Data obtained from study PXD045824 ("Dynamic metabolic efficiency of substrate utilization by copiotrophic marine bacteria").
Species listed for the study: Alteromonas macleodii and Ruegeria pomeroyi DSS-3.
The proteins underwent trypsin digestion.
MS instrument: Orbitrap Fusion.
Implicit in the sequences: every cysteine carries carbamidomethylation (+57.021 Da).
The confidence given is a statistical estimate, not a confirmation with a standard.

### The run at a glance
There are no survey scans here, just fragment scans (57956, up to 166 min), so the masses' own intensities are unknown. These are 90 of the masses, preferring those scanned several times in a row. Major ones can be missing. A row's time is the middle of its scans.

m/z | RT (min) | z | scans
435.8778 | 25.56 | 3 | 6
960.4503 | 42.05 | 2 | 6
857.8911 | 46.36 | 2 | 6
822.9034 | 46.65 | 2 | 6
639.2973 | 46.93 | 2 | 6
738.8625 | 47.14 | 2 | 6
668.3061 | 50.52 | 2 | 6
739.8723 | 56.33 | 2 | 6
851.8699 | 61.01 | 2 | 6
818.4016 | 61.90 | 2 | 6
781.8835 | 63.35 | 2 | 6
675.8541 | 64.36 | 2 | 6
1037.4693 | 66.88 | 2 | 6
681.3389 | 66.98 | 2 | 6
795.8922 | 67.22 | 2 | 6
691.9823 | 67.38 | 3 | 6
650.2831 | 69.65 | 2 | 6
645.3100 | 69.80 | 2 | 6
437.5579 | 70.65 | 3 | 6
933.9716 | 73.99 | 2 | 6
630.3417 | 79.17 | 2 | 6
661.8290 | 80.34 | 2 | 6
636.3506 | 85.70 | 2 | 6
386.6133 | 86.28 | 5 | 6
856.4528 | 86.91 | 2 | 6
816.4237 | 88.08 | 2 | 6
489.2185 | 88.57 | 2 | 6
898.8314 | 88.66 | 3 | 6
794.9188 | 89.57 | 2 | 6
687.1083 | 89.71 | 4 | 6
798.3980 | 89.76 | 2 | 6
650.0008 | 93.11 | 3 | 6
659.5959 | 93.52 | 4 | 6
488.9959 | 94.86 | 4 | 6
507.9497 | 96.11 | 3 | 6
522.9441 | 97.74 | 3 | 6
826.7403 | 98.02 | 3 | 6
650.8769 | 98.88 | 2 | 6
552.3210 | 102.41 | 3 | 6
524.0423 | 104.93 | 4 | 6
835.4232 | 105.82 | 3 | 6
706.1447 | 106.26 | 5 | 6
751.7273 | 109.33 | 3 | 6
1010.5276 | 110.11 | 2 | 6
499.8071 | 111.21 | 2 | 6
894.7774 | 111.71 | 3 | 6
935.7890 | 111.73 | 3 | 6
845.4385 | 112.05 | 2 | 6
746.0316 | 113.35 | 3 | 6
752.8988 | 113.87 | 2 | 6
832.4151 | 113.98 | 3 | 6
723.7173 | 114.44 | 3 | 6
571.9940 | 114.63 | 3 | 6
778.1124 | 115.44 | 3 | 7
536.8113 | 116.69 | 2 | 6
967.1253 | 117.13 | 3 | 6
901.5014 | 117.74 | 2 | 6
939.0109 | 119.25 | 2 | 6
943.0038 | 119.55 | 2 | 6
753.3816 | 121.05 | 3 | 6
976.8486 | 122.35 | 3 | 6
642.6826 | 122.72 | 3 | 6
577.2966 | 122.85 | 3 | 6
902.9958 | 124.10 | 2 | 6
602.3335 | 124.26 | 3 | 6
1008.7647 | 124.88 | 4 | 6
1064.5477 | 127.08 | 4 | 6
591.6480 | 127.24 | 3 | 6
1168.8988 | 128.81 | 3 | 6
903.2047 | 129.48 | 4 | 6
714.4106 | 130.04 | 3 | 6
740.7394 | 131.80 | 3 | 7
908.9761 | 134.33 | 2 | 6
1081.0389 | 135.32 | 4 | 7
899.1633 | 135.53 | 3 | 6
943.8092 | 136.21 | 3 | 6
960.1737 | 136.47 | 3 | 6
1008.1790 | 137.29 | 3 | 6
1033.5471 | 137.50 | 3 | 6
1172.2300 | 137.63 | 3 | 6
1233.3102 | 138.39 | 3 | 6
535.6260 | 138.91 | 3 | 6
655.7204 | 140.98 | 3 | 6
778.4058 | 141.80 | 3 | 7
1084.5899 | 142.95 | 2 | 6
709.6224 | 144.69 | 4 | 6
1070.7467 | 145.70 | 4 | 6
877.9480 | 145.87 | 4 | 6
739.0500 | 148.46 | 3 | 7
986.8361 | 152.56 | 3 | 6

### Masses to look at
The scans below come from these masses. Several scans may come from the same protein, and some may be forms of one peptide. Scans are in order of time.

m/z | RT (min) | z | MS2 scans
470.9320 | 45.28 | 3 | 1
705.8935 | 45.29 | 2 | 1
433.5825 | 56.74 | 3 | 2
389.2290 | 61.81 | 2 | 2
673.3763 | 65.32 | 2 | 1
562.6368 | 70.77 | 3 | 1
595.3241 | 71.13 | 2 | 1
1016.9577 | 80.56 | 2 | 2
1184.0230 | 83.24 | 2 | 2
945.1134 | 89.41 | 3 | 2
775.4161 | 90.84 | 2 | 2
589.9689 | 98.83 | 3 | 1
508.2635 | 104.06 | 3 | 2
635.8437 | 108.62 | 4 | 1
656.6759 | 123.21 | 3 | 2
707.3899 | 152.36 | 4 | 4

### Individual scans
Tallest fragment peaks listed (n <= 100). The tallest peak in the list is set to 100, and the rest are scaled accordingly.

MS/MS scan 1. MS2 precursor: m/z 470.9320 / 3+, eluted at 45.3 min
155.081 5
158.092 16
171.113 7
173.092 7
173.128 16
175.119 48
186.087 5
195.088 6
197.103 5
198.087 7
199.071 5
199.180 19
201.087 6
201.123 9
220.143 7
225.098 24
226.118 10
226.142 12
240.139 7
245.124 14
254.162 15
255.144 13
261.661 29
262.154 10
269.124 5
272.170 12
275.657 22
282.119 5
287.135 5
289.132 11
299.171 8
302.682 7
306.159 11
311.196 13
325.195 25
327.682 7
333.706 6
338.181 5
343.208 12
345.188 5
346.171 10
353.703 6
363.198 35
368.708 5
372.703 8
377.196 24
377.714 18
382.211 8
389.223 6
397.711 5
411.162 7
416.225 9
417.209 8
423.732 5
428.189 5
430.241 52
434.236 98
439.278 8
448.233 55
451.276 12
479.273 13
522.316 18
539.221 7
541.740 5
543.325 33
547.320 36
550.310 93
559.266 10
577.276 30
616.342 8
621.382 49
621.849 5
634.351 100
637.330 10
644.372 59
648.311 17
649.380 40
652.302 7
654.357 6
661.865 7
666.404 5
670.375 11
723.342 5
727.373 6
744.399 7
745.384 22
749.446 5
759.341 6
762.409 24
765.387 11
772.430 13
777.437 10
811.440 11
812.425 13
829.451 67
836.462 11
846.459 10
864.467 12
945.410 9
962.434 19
Marked peaks:
155.081,internal AT-H2O
158.092,y1-NH3
173.092,internal AT
173.128,internal SL-CO
175.119,y1
201.123,internal SL
226.118,internal PQ
245.124,y2-NH3
254.162,internal PR
262.154,y2
275.657,b5²⁺
325.195,b3
345.188,y3-H2O
346.171,y3-NH3
363.198,y3
372.703,y7-H2O²⁺
389.223,b7²⁺
416.225,y4-H2O
417.209,y4-NH3
423.732,b8-H2O²⁺
434.236,y4
479.273,internal PRPQ
522.316,a5
547.320,y5
550.310,b5
616.342,y6-H2O
621.382,a6
621.849,y11²⁺
634.351,y6
649.380,b6
661.865,y12-NH3²⁺
670.375,y12²⁺
744.399,y7-H2O
745.384,y7-NH3
749.446,a7
762.409,y7
777.437,b7
846.459,b8-H2O
864.467,b8
Peptide: APRPQVQSLATSR
Est. probability: 0.99
Next best: none
Source protein: Nucleotidyltransferase/CBS/cyclic nucleotide-binding domain protein (SPO1809, Q5LSF9)
Looks chimeric with: LLSHGEQAEAAMR (3+, m/z 471.57): y2 306.159, y3 377.196, y4 448.233, y5 577.276, b6 637.330, y6 648.311, b7 765.387, y9 962.434

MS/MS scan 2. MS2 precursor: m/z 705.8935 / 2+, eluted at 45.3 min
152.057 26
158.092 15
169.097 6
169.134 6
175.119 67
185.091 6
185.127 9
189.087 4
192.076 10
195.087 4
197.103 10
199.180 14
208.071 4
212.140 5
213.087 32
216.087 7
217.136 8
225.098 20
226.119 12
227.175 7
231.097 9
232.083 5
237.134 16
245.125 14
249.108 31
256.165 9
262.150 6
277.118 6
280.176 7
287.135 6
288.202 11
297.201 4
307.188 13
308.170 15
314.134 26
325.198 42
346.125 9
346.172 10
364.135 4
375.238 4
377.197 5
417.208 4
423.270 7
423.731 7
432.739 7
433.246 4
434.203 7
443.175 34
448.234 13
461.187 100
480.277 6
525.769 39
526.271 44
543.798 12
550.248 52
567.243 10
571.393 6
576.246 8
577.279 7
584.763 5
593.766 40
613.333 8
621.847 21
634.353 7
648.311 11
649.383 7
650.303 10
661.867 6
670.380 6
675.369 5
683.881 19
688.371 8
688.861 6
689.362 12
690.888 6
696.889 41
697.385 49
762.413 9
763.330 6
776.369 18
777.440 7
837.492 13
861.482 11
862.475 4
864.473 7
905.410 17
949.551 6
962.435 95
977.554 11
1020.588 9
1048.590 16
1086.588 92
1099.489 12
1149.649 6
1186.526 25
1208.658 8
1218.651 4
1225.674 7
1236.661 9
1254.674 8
The same neutral mass as scan 1, in a different charge state and at about the same time. The peaks in common include that scan's b7, b8, y1, y2, y6, y7, y11²⁺ and y12²⁺.
Marked peaks:
158.092,y1-NH3
169.097,b2
175.119,y1
245.125,y2-NH3
262.150,y2
297.201,a3
307.188,b3-H2O
308.170,b3-NH3
325.198,b3
346.172,y3-NH3
417.208,y4-NH3
423.731,b8-H2O²⁺
432.739,b8²⁺
480.277,b9-H2O²⁺
543.798,y10²⁺
613.333,y11-NH3²⁺
621.847,y11²⁺
634.353,y6
649.383,b6
661.867,y12-NH3²⁺
670.380,y12²⁺
696.889,p-H2O²⁺
697.385,p-NH3²⁺
762.413,y7
777.440,b7
861.482,y8
864.473,b8
977.554,b9
1048.590,b10
1086.588,y10
1149.649,b11
1218.651,b12-H2O
1225.674,y11-NH3
1236.661,b12
Peptide: APRPQVQSLATSR
Est. probability: 0.99
Next best: none
Source protein: Nucleotidyltransferase/CBS/cyclic nucleotide-binding domain protein (SPO1809, Q5LSF9)
Looks chimeric with: LLSHGEQAEAAMR (2+, m/z 706.85): b2 227.175, y3 377.197, y4 448.234, y5 577.279, y6 648.311, y7 776.369, y8 905.410, y9 962.435, y10 1099.489, y11 1186.526

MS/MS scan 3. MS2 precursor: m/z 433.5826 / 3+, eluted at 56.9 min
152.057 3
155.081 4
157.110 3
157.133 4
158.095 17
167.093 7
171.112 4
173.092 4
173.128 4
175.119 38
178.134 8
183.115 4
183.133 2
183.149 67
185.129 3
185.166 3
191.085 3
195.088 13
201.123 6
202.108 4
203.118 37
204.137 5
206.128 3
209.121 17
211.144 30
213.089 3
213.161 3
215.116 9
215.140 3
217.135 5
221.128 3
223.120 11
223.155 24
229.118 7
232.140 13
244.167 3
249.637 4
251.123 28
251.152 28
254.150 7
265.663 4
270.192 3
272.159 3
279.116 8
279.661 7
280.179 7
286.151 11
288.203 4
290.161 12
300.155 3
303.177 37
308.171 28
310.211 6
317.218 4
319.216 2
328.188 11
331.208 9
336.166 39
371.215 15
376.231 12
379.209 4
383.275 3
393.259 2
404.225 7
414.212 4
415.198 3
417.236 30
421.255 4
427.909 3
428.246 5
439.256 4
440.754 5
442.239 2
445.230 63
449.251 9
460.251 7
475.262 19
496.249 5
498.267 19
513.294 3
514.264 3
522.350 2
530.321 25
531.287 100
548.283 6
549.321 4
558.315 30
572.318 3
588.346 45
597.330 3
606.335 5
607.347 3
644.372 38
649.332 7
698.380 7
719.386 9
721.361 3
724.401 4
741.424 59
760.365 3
Marked peaks:
157.110,y1-H2O
158.095,y1-NH3
167.093,internal GH-CO
171.112,internal IG
175.119,y1
183.149,internal IP-CO
185.166,internal IV-CO
195.088,internal GH
201.123,internal VE-CO
211.144,internal IP
213.161,internal IV
215.116,y2-NH3
223.120,b4²⁺
223.155,a2
229.118,internal VE
232.140,y2
251.152,b2
279.661,b5²⁺
280.179,a3
286.151,y3-NH3
290.161,b3-H2O
300.155,internal VEA
303.177,y3
308.171,b3
310.211,internal PIV
328.188,b6²⁺
371.215,y7²⁺
414.212,y4-H2O
417.236,a4
421.255,internal IGHI
427.909,p-NH3³⁺
428.246,p-NH3³⁺ 13C
439.256,internal PIVE
445.230,b4
514.264,y5-NH3
530.321,a5
531.287,y5
558.315,b5
644.372,y6
724.401,y7-NH3
741.424,y7
Peptide: HIGHIPIVEAGR
Est. probability: 0.99
Next best: none
Source protein: Nucleotidyltransferase/CBS/cyclic nucleotide-binding domain protein (SPO1809, Q5LSF9)

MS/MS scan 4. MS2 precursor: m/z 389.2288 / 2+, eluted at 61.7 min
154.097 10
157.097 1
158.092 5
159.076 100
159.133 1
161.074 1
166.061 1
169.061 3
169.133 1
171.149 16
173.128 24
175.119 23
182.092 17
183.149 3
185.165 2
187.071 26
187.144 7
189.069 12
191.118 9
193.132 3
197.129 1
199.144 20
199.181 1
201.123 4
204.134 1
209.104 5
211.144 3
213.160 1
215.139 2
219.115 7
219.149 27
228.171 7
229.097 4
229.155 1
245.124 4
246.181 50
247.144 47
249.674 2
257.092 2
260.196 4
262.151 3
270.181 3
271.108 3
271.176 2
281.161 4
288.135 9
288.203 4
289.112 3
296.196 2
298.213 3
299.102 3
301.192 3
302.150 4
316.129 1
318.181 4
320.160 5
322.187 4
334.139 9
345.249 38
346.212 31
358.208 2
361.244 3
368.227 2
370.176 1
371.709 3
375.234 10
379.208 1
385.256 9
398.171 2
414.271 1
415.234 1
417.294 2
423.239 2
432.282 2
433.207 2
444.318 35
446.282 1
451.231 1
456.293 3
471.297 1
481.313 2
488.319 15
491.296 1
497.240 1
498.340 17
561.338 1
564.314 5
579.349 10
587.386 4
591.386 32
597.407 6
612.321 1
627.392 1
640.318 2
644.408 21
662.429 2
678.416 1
Marked peaks:
159.076,a2
169.061,b2-H2O
187.071,b2
228.171,y2-H2O
229.155,y2-NH3
246.181,y2
296.196,y5²⁺
298.213,internal VVV
316.129,b3-H2O
318.181,internal AFV
334.139,b3
345.249,y3
346.212,internal FVV
433.207,b4
444.318,y4
591.386,y5
662.429,y6
Peptide: DAFVVVK
Est. probability: 0.99
Next best: none
Source protein: Nucleotidyltransferase/CBS/cyclic nucleotide-binding domain protein (SPO1809, Q5LSF9)
Looks chimeric with: AHLFGGGAAPLR (3+, m/z 389.55): y1 175.119, b2 209.104, y2 288.203, b3 322.187, y3 385.256, y4 456.293, b7 640.318

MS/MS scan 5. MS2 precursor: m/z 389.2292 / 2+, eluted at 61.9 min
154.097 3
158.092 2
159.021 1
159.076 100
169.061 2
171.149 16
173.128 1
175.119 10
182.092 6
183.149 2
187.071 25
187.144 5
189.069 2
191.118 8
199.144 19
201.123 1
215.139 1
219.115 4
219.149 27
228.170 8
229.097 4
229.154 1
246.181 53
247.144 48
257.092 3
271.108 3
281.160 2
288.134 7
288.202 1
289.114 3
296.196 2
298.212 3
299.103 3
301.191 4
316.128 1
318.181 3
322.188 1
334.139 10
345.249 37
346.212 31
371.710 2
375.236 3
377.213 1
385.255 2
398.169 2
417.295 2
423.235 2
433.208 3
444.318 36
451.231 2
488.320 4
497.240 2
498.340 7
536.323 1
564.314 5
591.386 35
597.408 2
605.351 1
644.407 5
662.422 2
Same precursor as scan 4 and at about the same time. The peaks in common include scan 4's b3, b4, y2, y3, y4, y5, y5²⁺ and y6.
Marked peaks:
159.076,a2
169.061,b2-H2O
171.149,internal VV-CO
187.071,b2
199.144,internal VV
219.149,internal FV-CO
228.170,y2-H2O
229.154,y2-NH3
246.181,y2
247.144,internal FV
296.196,y5²⁺
298.212,internal VVV
316.128,b3-H2O
318.181,internal AFV
334.139,b3
345.249,y3
346.212,internal FVV
433.208,b4
444.318,y4
591.386,y5
662.422,y6
Peptide: DAFVVVK
Est. probability: 0.99
Next best: none
Source protein: Nucleotidyltransferase/CBS/cyclic nucleotide-binding domain protein (SPO1809, Q5LSF9)

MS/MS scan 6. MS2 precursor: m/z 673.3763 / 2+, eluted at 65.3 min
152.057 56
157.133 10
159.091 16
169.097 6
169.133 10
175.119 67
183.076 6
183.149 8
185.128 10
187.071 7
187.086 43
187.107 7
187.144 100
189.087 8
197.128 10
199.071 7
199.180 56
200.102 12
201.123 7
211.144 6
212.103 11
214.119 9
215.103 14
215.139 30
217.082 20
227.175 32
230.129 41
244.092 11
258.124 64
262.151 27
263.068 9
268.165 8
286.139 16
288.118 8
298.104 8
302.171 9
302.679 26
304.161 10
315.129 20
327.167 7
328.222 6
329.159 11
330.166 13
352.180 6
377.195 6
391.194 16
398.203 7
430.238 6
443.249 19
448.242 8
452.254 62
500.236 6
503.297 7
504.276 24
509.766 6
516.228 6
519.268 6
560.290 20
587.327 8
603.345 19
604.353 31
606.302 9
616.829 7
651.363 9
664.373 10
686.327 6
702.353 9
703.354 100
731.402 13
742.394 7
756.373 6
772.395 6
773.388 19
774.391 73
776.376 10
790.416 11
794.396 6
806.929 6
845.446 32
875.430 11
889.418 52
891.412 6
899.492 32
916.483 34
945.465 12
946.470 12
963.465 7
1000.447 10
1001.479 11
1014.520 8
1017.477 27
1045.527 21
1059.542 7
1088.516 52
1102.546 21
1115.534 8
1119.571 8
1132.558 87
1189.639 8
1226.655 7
Marked peaks:
175.119,y1
199.180,a2
227.175,b2
288.118,internal ADT
328.222,b3
330.166,internal ITD
430.238,internal TATR
443.249,b4
452.254,y8²⁺
509.766,y9²⁺
560.290,y10²⁺
587.327,y5-NH3
604.353,y5
616.829,y11²⁺
664.373,p-H2O²⁺
702.353,y6-NH3
742.394,b7
773.388,y7-NH3
790.416,y7
1102.546,y10-NH3
1119.571,y10
Peptide: LITDIADTATRR
Est. probability: 0.99
Next best: none
Source protein: Nucleotidyltransferase/CBS/cyclic nucleotide-binding domain protein (SPO1809, Q5LSF9)
Looks chimeric with: TLSEANQVLESR (2+, m/z 673.85): b2 215.139, y2 262.151, b3 302.171, y3 391.194, y4 504.276, y5 603.345, y6 731.402, y7 845.446, y8 916.483, y9 1045.527, y10 1132.558

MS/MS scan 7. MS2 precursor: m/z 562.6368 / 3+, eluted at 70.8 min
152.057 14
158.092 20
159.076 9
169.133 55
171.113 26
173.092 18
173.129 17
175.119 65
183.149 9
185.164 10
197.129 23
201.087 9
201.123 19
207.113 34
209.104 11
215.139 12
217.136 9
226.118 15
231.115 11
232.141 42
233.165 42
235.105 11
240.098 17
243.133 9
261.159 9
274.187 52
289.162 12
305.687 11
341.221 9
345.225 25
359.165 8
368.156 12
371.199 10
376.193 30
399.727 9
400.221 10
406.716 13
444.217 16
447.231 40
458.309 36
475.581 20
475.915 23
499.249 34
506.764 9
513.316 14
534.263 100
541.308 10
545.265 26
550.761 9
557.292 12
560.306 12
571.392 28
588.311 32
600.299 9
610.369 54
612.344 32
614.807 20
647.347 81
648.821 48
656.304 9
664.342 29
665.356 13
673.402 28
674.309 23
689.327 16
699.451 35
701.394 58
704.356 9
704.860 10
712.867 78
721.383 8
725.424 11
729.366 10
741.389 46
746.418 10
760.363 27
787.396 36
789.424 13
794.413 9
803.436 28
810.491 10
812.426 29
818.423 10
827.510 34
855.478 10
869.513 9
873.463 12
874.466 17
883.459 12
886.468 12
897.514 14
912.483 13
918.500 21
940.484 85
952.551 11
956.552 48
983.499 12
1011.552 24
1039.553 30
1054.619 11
Marked peaks:
158.092,y1-NH3
175.119,y1
232.141,y2
289.162,y3
341.221,internal AGVL
359.165,y4-NH3
371.199,b7²⁺
376.193,y4
406.716,b8²⁺
447.231,y5
513.316,a5
534.263,y6
541.308,b5
600.299,y14-NH3²⁺
612.344,b6
647.347,y7
741.389,b7
746.418,y8
794.413,b8-H2O
803.436,y9
812.426,b8
874.466,y10
883.459,b9
912.483,a10
940.484,b10
1011.552,a11
1039.553,b11
Peptide: ARLEAAEAAGVLSASGGR
Est. probability: 0.99
Next best: none
Source protein: Nucleotidyltransferase/CBS/cyclic nucleotide-binding domain protein (SPO1809, Q5LSF9)

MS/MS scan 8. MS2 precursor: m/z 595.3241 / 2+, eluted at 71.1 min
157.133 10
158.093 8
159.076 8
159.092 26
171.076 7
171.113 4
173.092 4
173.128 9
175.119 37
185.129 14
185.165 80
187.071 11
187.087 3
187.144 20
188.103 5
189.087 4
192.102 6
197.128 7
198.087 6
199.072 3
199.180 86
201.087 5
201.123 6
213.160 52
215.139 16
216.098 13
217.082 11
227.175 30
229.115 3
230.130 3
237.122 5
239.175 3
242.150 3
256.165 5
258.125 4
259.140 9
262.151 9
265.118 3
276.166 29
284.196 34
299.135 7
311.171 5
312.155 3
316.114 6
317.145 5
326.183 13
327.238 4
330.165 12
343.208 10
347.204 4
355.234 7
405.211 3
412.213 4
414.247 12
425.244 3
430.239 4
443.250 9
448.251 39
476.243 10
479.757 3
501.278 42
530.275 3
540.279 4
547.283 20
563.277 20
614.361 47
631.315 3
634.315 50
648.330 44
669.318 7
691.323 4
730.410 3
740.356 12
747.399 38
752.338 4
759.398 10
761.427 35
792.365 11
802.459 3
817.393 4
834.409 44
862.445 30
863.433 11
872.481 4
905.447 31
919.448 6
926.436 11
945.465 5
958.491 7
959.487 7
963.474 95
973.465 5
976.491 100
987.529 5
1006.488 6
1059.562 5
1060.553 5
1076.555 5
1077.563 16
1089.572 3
Compared with scan 6, this peptide measures about 156.10 Da lighter. Recurring here: scan 6's b2, b4 and y1. Moved by the same mass: scan 6's y5 to 448.251 (y4 here), y7 to 634.315 (y6 here), y10 to 963.474 (y9 here).
Marked peaks:
158.093,y1-NH3
175.119,y1
199.180,a2
227.175,b2
259.140,y2-NH3
276.166,y2
312.155,internal ITD-H2O
330.165,internal ITD
347.204,y3
430.239,y4-H2O
443.250,b4
448.251,y4
530.275,y10-NH3²⁺
563.277,y5
634.315,y6
747.399,y7
945.465,y9-H2O
963.474,y9
1076.555,y10
Peptide: LITDIADTATR
Est. probability: 0.99
Next best: none
Source protein: Nucleotidyltransferase/CBS/cyclic nucleotide-binding domain protein (SPO1809, Q5LSF9)
Looks chimeric with: ITNTFLSAPAR (2+, m/z 595.83): b2 215.139, y3 343.208, y4 414.247, y5 501.278, y6 614.361, y7 761.427, y10 1077.563

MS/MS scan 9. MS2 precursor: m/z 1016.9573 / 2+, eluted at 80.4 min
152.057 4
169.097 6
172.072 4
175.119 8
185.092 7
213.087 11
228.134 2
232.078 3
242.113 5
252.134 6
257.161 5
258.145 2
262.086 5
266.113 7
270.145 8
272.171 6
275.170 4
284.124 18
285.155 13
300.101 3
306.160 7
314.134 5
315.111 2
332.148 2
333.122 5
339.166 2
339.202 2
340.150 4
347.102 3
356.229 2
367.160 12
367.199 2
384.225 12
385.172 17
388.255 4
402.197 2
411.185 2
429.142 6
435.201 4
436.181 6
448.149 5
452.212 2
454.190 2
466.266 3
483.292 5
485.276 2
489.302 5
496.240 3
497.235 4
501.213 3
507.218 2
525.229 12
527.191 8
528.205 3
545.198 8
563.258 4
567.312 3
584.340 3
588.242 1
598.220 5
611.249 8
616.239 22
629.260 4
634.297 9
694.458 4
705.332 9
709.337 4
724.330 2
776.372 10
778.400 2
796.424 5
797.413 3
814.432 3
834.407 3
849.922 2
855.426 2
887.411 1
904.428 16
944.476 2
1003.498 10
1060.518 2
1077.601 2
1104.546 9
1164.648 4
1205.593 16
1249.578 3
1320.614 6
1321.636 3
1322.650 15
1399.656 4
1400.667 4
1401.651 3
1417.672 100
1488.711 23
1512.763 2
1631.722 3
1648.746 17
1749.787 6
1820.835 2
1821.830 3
Marked peaks:
169.097,internal PA
175.119,y1
185.092,a2
213.087,b2
228.134,internal VQ
252.134,internal PAT-H2O
262.086,internal TC
266.113,b3-H2O
270.145,internal PAT
284.124,b3
306.160,y2
314.134,internal PDT
315.111,internal ATC-H2O
333.122,internal ATC
367.160,b4-H2O
385.172,b4
435.201,y3
501.213,internal PATCA
527.191,b5-H2O
545.198,b5
563.258,y4
588.242,a6
616.239,b6
634.297,y5
705.332,y6
709.337,y13²⁺
776.372,y7
887.411,y8-NH3
904.428,y8
1003.498,y9
1104.546,y10
1205.593,y11
1320.614,y12
1399.656,y13-H2O
1400.667,y13-H2O 13C
1417.672,y13
1488.711,y14
1631.722,y15-NH3
1648.746,y15
1749.787,y16
1820.835,y17
1821.830,y17 13C
Peptide: DPATCAPDTTVQAAAQEMR
Est. probability: 0.99
Next best: none
Source protein: Nucleotidyltransferase/CBS/cyclic nucleotide-binding domain protein (SPO1809, Q5LSF9)

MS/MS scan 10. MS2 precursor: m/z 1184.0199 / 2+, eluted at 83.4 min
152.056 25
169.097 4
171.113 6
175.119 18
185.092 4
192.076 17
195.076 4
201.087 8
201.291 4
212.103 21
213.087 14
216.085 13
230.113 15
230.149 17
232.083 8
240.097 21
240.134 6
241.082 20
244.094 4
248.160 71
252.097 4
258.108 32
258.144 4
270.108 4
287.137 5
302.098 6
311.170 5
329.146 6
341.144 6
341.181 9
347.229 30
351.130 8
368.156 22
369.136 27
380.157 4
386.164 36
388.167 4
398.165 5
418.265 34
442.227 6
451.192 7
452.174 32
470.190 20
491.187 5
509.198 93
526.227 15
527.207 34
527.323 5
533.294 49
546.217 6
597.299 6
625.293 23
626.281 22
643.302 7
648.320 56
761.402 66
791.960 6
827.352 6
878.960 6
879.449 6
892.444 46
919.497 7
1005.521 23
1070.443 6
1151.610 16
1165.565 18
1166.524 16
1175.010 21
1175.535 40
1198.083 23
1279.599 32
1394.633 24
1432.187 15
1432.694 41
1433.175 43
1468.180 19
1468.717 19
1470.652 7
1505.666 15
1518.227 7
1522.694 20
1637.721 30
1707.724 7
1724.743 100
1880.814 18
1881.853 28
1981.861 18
Marked peaks:
171.113,internal AV
230.113,a2
230.149,y2-H2O
240.097,b2-H2O
240.134,internal TGV-H2O
241.082,b2-NH3
244.094,internal DQ
248.160,y2
258.108,b2
258.144,internal TGV
287.137,internal QTG
302.098,internal DDA
347.229,y3
368.156,b3-H2O
369.136,b3-NH3
386.164,b3
388.167,internal NCL
418.265,y4
470.190,b4-NH3
526.227,b5-H2O
527.207,b5-NH3
533.294,y5
625.293,b6-H2O
626.281,b6-NH3
643.302,b6
648.320,y6
761.402,y7
827.352,b8-H2O
892.444,y8
1005.521,y9
1070.443,b10-H2O
1165.565,y10
1175.010,p-H2O²⁺
1279.599,y11
1394.633,y12
1505.666,y13-NH3
1522.694,y13
1637.721,y14
1707.724,y15-NH3
1724.743,y15
1880.814,y17
1981.861,y18
Peptide: QEQTGVSDQDNCLMLDDAVTK
Est. probability: 0.99
Next best: none
Source protein: Nucleotidyltransferase/CBS/cyclic nucleotide-binding domain protein (SPO1809, Q5LSF9)

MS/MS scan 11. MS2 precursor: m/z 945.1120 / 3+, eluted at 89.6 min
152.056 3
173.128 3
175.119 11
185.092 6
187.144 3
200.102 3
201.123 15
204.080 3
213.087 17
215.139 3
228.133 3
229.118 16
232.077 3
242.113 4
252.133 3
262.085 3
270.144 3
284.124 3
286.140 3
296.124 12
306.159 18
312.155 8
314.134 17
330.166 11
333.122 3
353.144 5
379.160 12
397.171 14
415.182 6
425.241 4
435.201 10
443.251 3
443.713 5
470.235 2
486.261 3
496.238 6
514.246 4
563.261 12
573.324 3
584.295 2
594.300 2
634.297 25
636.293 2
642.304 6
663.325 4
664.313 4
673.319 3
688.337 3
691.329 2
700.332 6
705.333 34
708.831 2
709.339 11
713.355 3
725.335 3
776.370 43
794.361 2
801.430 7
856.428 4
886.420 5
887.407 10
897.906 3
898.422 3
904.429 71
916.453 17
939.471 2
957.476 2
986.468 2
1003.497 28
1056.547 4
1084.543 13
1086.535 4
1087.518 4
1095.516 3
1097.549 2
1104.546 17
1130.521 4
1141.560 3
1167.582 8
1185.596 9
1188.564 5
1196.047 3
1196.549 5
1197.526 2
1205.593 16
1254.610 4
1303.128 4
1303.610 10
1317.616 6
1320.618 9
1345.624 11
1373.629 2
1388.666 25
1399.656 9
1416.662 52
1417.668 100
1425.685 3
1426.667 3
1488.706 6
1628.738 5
Relative to scan 9, this peptide measures about 800.41 Da heavier. Shared peaks include that scan's y8, y9, y10, y11, y12, y13, y13²⁺ and y14. Moved by the same mass: that scan's b3 to 1084.543 (b10 here), b4 to 1185.596 (b11 here), b5 to 1345.624 (b12 here), b6 to 1416.662 (b13 here).
Marked peaks:
175.119,y1
185.092,internal DP-CO
187.144,internal TL-CO
200.102,internal QA
201.123,a2
213.087,internal DP
215.139,internal TL
228.133,internal VQ
229.118,b2
252.133,internal PAT-H2O
262.085,internal TC
270.144,internal PAT
284.124,internal DPA
296.124,internal PDT-H2O
306.159,y2
312.155,b3-H2O
314.134,internal PDT
330.166,b3
333.122,internal ATC
415.182,internal PDTT
425.241,b4-H2O
435.201,y3
443.251,b4
443.713,y8-H2O²⁺
514.246,internal PDTTV
563.261,y4
584.295,b11-H2O²⁺
594.300,y11-H2O²⁺
634.297,y5
642.304,internal PDTTVQ
664.313,b12-H2O²⁺
673.319,b12²⁺
705.333,y6
708.831,b13²⁺
709.339,y13²⁺
776.370,y7
801.430,b7
886.420,y8-H2O
887.407,y8-NH3
904.429,y8
916.453,b8
986.468,y9-NH3
1003.497,y9
1056.547,a10
1084.543,b10
1086.535,y10-H2O
1087.518,y10-NH3
1104.546,y10
1130.521,y21²⁺
1167.582,b11-H2O
1185.596,b11
1188.564,y11-NH3
1196.047,y22²⁺
1196.549,y22²⁺ 13C
1205.593,y11
1320.618,y12
1345.624,b12
1388.666,a13
1416.662,b13
1417.668,y13
1488.706,y14
1628.738,b15
Peptide: VETLMARDPATCAPDTTVQAAAQEMR
Est. probability: 0.99
Next best: none
Source protein: Nucleotidyltransferase/CBS/cyclic nucleotide-binding domain protein (SPO1809, Q5LSF9)

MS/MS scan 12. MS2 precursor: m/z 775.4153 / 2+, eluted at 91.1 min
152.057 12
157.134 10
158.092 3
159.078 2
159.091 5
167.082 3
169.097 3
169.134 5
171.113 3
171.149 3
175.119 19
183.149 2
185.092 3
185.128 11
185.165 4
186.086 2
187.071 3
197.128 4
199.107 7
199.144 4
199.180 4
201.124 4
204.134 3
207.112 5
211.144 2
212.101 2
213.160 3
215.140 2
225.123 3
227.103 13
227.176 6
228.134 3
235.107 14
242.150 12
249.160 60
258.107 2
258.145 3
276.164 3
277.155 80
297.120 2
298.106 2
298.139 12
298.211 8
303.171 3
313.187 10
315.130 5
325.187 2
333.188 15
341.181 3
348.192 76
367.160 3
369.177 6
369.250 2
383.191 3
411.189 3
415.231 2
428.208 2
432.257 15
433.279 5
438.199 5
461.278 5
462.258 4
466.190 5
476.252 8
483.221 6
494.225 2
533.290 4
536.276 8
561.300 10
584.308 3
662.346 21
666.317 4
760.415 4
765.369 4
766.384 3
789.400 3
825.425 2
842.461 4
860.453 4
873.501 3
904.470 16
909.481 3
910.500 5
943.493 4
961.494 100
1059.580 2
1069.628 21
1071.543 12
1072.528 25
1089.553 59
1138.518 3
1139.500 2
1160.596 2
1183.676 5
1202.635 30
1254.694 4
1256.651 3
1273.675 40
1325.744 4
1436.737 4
Marked peaks:
157.134,internal AL-CO
158.092,y1-NH3
159.078,internal GT
175.119,y1
185.128,internal AL
186.086,internal QG
187.071,internal GE
197.128,internal LT-H2O
207.112,internal YA-CO
215.140,internal LT
235.107,internal YA
242.150,internal LQ
249.160,a2
258.145,internal VGT
276.164,y2
277.155,b2
297.120,internal QGE-H2O
313.187,internal ALQ
315.130,internal QGE
333.188,y3
348.192,b3
415.231,y4-NH3
432.257,y4
433.279,a4
461.278,b4
476.252,internal YALQ
536.276,y10-H2O²⁺
561.300,y5
662.346,y6
904.470,y8
961.494,y9
1071.543,y10-H2O
1072.528,y10-NH3
1089.553,y10
1202.635,y11
1256.651,b12-H2O
1273.675,y12
1436.737,y13
Peptide: IYALQGELTEVGTR
Est. probability: 0.99
Next best: none
Source protein: Nucleotidyltransferase/CBS/cyclic nucleotide-binding domain protein (SPO1809, Q5LSF9)

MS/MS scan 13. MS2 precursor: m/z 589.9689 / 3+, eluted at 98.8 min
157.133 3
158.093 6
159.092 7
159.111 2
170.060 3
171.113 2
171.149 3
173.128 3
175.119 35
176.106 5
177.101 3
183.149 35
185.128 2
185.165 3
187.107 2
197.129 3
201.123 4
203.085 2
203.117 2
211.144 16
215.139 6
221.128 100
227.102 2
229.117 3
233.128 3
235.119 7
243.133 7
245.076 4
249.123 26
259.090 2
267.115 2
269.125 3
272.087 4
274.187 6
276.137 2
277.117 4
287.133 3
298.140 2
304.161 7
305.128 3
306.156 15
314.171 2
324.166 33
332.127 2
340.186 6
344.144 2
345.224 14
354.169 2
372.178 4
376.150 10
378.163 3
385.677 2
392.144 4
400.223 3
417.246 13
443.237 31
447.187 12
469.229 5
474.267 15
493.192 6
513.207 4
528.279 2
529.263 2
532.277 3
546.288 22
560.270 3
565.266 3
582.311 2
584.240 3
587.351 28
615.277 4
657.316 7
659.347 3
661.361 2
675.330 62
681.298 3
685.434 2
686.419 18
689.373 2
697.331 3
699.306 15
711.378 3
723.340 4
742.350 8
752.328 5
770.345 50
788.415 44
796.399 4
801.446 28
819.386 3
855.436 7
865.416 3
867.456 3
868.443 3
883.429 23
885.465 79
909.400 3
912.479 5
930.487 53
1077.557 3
Marked peaks:
157.133,internal AL-CO
158.093,y1-NH3
159.111,a2
175.119,y1
183.149,internal LP-CO
185.128,internal AL
187.107,b2
211.144,internal LP
215.139,internal LE-CO
235.119,internal HP
243.133,internal LE
259.090,internal EE
287.133,y2-NH3
304.161,y2
306.156,b3-H2O
324.166,b3
340.186,internal PLE
372.178,internal LEE
376.150,internal PYD
385.677,b7²⁺
400.223,y3-NH3
417.246,y3
443.237,y7²⁺
447.187,internal PYDA
469.229,internal PLEE
513.207,internal HPYD
528.279,y4-H2O
529.263,y4-NH3
546.288,y4
560.270,internal PYDAL
582.311,internal PLEEL
657.316,y5-H2O
675.330,y5
681.298,b6-H2O
699.306,b6
742.350,a7
752.328,b7-H2O
770.345,b7
788.415,y6
855.436,a8
865.416,b8-H2O
867.456,y7-H2O
868.443,y7-NH3
883.429,b8
885.465,y7
Peptide: SVHPYDALPLEELER
Est. probability: 0.99
Next best: none
Source protein: Nucleotidyltransferase/CBS/cyclic nucleotide-binding domain protein (SPO1809, Q5LSF9)

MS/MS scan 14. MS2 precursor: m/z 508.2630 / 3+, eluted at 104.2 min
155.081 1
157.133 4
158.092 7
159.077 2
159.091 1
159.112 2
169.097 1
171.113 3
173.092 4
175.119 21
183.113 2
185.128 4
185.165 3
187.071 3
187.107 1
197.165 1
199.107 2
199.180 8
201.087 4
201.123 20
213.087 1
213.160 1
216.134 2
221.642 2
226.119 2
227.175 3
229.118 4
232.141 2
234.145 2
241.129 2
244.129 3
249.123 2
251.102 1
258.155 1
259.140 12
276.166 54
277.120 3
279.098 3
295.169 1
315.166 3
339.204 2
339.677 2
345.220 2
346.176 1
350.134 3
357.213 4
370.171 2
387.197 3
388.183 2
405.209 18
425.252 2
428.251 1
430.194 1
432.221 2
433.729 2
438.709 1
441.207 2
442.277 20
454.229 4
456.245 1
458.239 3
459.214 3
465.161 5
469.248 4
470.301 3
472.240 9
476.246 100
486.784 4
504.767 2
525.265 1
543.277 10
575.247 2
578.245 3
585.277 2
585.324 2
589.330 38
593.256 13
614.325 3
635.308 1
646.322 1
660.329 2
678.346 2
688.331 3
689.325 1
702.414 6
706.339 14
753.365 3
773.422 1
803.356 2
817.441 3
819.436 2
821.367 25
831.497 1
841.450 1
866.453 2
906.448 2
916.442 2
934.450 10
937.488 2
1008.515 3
Marked peaks:
157.133,internal IA-CO
158.092,y1-NH3
159.077,internal DA-CO
173.092,internal AE-CO
175.119,y1
185.128,internal IA
187.071,internal DA
199.180,internal LI-CO
201.087,internal AE
201.123,a2
216.134,internal KD-CO
227.175,internal LI
229.118,b2
244.129,internal KD
251.102,internal YD-CO
258.155,y2-H2O
259.140,y2-NH3
276.166,y2
279.098,internal YD
295.169,y5²⁺
315.166,internal KDA
339.204,b3-H2O
350.134,internal DAY
357.213,b3
387.197,y3-H2O
388.183,y3-NH3
405.209,y3
428.251,internal LKDA
454.229,b4-H2O
458.239,y4-H2O
465.161,internal DAYD
472.240,b4
476.246,y4
525.265,b5-H2O
543.277,b5
589.330,y5
678.346,a6
688.331,b6-H2O
702.414,y6
706.339,b6
803.356,b7-H2O
817.441,y7
821.367,b7
916.442,b8-H2O
934.450,b8
Peptide: DLKDAYDLIAETR
Est. probability: 0.99
Next best: none
Source protein: Nucleotidyltransferase/CBS/cyclic nucleotide-binding domain protein (SPO1809, Q5LSF9)
Looks chimeric with: AAAAHYPALAALAGGIGDPAVR (4+, m/z 509.03): y4 442.277, b6 585.277, y6 614.325, b8 753.365, y9 841.450, b9 866.453, b10 937.488

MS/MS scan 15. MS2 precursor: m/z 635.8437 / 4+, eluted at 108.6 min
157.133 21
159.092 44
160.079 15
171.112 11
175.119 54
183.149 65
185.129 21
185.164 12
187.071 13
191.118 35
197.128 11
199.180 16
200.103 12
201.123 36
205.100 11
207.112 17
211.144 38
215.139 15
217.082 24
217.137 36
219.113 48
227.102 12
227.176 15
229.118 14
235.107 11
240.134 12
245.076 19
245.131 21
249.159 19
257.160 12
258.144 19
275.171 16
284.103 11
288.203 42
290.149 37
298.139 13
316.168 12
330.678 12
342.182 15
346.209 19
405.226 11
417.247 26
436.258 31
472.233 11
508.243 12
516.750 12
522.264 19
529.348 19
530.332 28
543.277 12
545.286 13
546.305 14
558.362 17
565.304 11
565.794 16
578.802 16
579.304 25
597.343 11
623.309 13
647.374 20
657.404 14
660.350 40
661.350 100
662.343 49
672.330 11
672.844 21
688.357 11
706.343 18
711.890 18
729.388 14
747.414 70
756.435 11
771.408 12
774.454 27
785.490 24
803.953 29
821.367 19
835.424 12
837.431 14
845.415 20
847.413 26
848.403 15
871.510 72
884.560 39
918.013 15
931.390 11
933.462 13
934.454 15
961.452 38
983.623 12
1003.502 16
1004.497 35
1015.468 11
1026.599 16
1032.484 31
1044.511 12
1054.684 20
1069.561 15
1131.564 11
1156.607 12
Relative to scan 14, this peptide measures about 1017.58 Da heavier. The peaks in common include that scan's b2, b4, b5, b6, b7, b8 and y1. Moved by the same mass, divided by the ion's charge: that scan's y5²⁺ to 803.953 (y14²⁺ here).
Marked peaks:
175.119,y1
201.123,a2
229.118,b2
257.160,y2-NH3
472.233,b4
529.348,y5
543.277,b5
647.374,y11²⁺
657.404,y6
706.343,b6
711.890,y12²⁺
747.414,y13²⁺
771.408,y20³⁺
803.953,y14²⁺
821.367,b7
918.013,y16²⁺
933.462,b16-H2O²⁺
934.454,b8
1156.607,y20²⁺
Peptide: DLKDAYDLIAETRLEHQAALVR
Est. probability: 0.99
Next best: none
Source protein: Nucleotidyltransferase/CBS/cyclic nucleotide-binding domain protein (SPO1809, Q5LSF9)
Looks chimeric with: FREIDWNAPIMLAAQK (3+, m/z 635.00): y2 275.171, y3 346.209, y4 417.247, y5 530.332, b4 546.305, y7 774.454, b6 847.413, y8 871.510, b7 961.452, b8 1032.484

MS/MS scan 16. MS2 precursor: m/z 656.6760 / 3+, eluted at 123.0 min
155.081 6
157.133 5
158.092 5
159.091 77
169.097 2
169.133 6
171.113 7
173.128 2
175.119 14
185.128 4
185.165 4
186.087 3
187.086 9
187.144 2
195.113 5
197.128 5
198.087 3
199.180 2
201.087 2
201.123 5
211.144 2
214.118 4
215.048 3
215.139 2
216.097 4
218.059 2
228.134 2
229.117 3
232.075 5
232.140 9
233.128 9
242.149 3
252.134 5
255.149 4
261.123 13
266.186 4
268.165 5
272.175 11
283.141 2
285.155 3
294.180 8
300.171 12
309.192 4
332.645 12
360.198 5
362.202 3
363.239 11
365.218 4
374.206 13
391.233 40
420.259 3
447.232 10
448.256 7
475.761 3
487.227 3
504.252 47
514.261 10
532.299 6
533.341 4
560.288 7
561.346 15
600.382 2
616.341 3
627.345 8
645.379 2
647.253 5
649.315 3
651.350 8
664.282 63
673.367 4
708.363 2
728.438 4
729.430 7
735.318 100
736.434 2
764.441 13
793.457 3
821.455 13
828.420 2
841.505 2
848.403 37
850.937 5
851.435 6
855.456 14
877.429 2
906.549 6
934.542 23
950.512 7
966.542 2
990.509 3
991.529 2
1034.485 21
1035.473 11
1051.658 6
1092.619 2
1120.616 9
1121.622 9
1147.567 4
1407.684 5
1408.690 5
Marked peaks:
155.081,internal GP
157.133,internal LA-CO
158.092,y1-NH3
159.091,Imm-W
169.133,internal PV-CO
171.113,b2
175.119,y1
185.128,internal LA
186.087,internal QG
195.113,internal PP
197.128,internal PV
198.087,internal SQ-H2O
216.097,internal SQ
218.059,internal CG
232.075,internal AC
232.140,y2
233.128,internal PY-CO
252.134,internal GPP
261.123,internal PY
268.165,b3
272.175,internal LW-CO
294.180,internal PPV
300.171,internal LW
332.645,y6²⁺
360.198,y3
365.218,b4
374.206,internal PYL
391.233,internal PPPV
447.232,y4
487.227,y5-NH3
504.252,y5
560.288,internal PYLW
647.253,y6-NH3
651.350,internal PPPVPY
664.282,y6
673.367,internal PYLWL
735.318,y7
793.457,a8
821.455,b8
848.403,y8
850.937,y15²⁺
851.435,y15²⁺ 13C
906.549,a9
934.542,b9
1034.485,y9
1092.619,a10
1120.616,b10
1121.622,b10 13C
1147.567,y10
1407.684,y12
1408.690,y12 13C
Peptide: LGPPPVPYLWLACGSQGR
Est. probability: 0.99
Next best: none
Source protein: Nucleotidyltransferase/CBS/cyclic nucleotide-binding domain protein (SPO1809, Q5LSF9)

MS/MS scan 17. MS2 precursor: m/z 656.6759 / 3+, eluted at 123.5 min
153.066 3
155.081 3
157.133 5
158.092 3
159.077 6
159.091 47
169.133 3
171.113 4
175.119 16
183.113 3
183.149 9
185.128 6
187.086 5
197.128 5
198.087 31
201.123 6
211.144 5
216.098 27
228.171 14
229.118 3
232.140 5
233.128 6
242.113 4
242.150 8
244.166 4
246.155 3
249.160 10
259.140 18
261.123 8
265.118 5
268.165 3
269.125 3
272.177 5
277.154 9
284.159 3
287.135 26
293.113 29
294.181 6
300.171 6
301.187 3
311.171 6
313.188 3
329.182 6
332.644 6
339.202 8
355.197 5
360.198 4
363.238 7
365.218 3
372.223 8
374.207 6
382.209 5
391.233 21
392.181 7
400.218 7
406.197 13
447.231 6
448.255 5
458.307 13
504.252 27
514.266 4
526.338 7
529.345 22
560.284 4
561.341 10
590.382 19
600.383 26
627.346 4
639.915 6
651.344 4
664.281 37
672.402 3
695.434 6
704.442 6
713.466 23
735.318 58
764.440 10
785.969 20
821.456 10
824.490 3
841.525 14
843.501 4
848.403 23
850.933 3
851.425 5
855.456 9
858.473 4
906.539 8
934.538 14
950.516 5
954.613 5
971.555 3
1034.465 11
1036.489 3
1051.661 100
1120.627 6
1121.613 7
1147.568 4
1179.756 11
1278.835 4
Same precursor as scan 16 and at about the same time. Shared peaks include that scan's y4, y5, y6, y6²⁺, y7, y8, y10 and y15²⁺.
Marked peaks:
158.092,y1-NH3
159.091,Imm-W
171.113,b2
175.119,y1
232.140,y2
268.165,b3
294.181,internal PPV
332.644,y6²⁺
360.198,y3
365.218,b4
374.207,internal PYL
391.233,internal PPPV
447.231,y4
504.252,y5
560.284,internal PYLW
561.341,b6
664.281,y6
735.318,y7
821.456,b8
848.403,y8
850.933,y15²⁺
906.539,a9
934.538,b9
1120.627,b10
1147.568,y10
Peptide: LGPPPVPYLWLACGSQGR
Est. probability: 0.99
Next best: none
Source protein: Nucleotidyltransferase/CBS/cyclic nucleotide-binding domain protein (SPO1809, Q5LSF9)
Looks chimeric with: ASGALYEVKPIQLAAGLLR (3+, m/z 657.39): b2 159.077, b3 216.098, b4 287.135, b5 400.218, y4 458.307, y5 529.345, y6 600.383, y7 713.466, y8 841.525, y9 954.613, y10 1051.661, y11 1179.756

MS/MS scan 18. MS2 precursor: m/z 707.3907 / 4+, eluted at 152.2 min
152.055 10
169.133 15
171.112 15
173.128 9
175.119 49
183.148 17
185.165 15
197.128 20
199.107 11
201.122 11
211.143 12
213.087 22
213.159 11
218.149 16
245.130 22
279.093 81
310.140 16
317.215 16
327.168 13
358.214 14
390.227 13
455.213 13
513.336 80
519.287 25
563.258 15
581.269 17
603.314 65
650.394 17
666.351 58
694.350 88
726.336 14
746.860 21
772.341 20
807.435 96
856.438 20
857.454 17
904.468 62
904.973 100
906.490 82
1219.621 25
Marked peaks:
169.133,internal PV-CO
171.112,internal VA
183.148,internal LP-CO
185.165,internal VL-CO
197.128,internal PV
201.122,y2-NH3
211.143,internal LP
213.087,internal PD
213.159,internal VL
218.149,y2
245.130,internal LM
310.140,internal PPD
317.215,y3
513.336,y5
563.258,b6-H2O
581.269,b6
603.314,y17³⁺
650.394,y6
666.351,a7
694.350,b7
807.435,b8
904.468,y17²⁺
904.973,y17²⁺ 13C
906.490,b9
Peptide: ADAHSVLLVLPPDLFSDLMAAHPVVAK
Est. probability: 0.90
Next best: none
Source protein: Nucleotidyltransferase/CBS/cyclic nucleotide-binding domain protein (SPO1809, Q5LSF9)

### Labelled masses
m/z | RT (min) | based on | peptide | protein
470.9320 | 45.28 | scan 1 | APRPQVQSLATSR | Nucleotidyltransferase/CBS/cyclic nucleotide-binding domain protein (Q5LSF9)
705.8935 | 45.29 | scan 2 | APRPQVQSLATSR | Nucleotidyltransferase/CBS/cyclic nucleotide-binding domain protein (Q5LSF9)
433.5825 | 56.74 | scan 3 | HIGHIPIVEAGR | Nucleotidyltransferase/CBS/cyclic nucleotide-binding domain protein (Q5LSF9)
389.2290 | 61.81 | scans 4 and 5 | DAFVVVK | Nucleotidyltransferase/CBS/cyclic nucleotide-binding domain protein (Q5LSF9)
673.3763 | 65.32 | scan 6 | LITDIADTATRR | Nucleotidyltransferase/CBS/cyclic nucleotide-binding domain protein (Q5LSF9)
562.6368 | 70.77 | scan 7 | ARLEAAEAAGVLSASGGR | Nucleotidyltransferase/CBS/cyclic nucleotide-binding domain protein (Q5LSF9)
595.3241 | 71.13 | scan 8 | LITDIADTATR | Nucleotidyltransferase/CBS/cyclic nucleotide-binding domain protein (Q5LSF9)
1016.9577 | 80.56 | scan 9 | DPATCAPDTTVQAAAQEMR | Nucleotidyltransferase/CBS/cyclic nucleotide-binding domain protein (Q5LSF9)
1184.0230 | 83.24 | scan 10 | QEQTGVSDQDNCLMLDDAVTK | Nucleotidyltransferase/CBS/cyclic nucleotide-binding domain protein (Q5LSF9)
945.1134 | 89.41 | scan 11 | VETLMARDPATCAPDTTVQAAAQEMR | Nucleotidyltransferase/CBS/cyclic nucleotide-binding domain protein (Q5LSF9)
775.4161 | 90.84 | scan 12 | IYALQGELTEVGTR | Nucleotidyltransferase/CBS/cyclic nucleotide-binding domain protein (Q5LSF9)
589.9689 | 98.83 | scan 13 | SVHPYDALPLEELER | Nucleotidyltransferase/CBS/cyclic nucleotide-binding domain protein (Q5LSF9)
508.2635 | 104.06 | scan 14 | DLKDAYDLIAETR | Nucleotidyltransferase/CBS/cyclic nucleotide-binding domain protein (Q5LSF9)
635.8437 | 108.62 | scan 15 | DLKDAYDLIAETRLEHQAALVR | Nucleotidyltransferase/CBS/cyclic nucleotide-binding domain protein (Q5LSF9)
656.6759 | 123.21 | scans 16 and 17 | LGPPPVPYLWLACGSQGR | Nucleotidyltransferase/CBS/cyclic nucleotide-binding domain protein (Q5LSF9)
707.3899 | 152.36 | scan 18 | ADAHSVLLVLPPDLFSDLMAAHPVVAK | Nucleotidyltransferase/CBS/cyclic nucleotide-binding domain protein (Q5LSF9)

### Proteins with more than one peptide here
- Scans 1, 2, 3, 4, 5, 6, 7, 8, 9, 10, 11, 12, 13, 14, 15, 16, 17 and 18: 15 peptides of Nucleotidyltransferase/CBS/cyclic nucleotide-binding domain protein (SPO1809, Q5LSF9). These scans cover residues 14-28, 98-124, 131-169, 236-247, 308-319, 328-366, 510-563 and 587-593 of its 607 residues.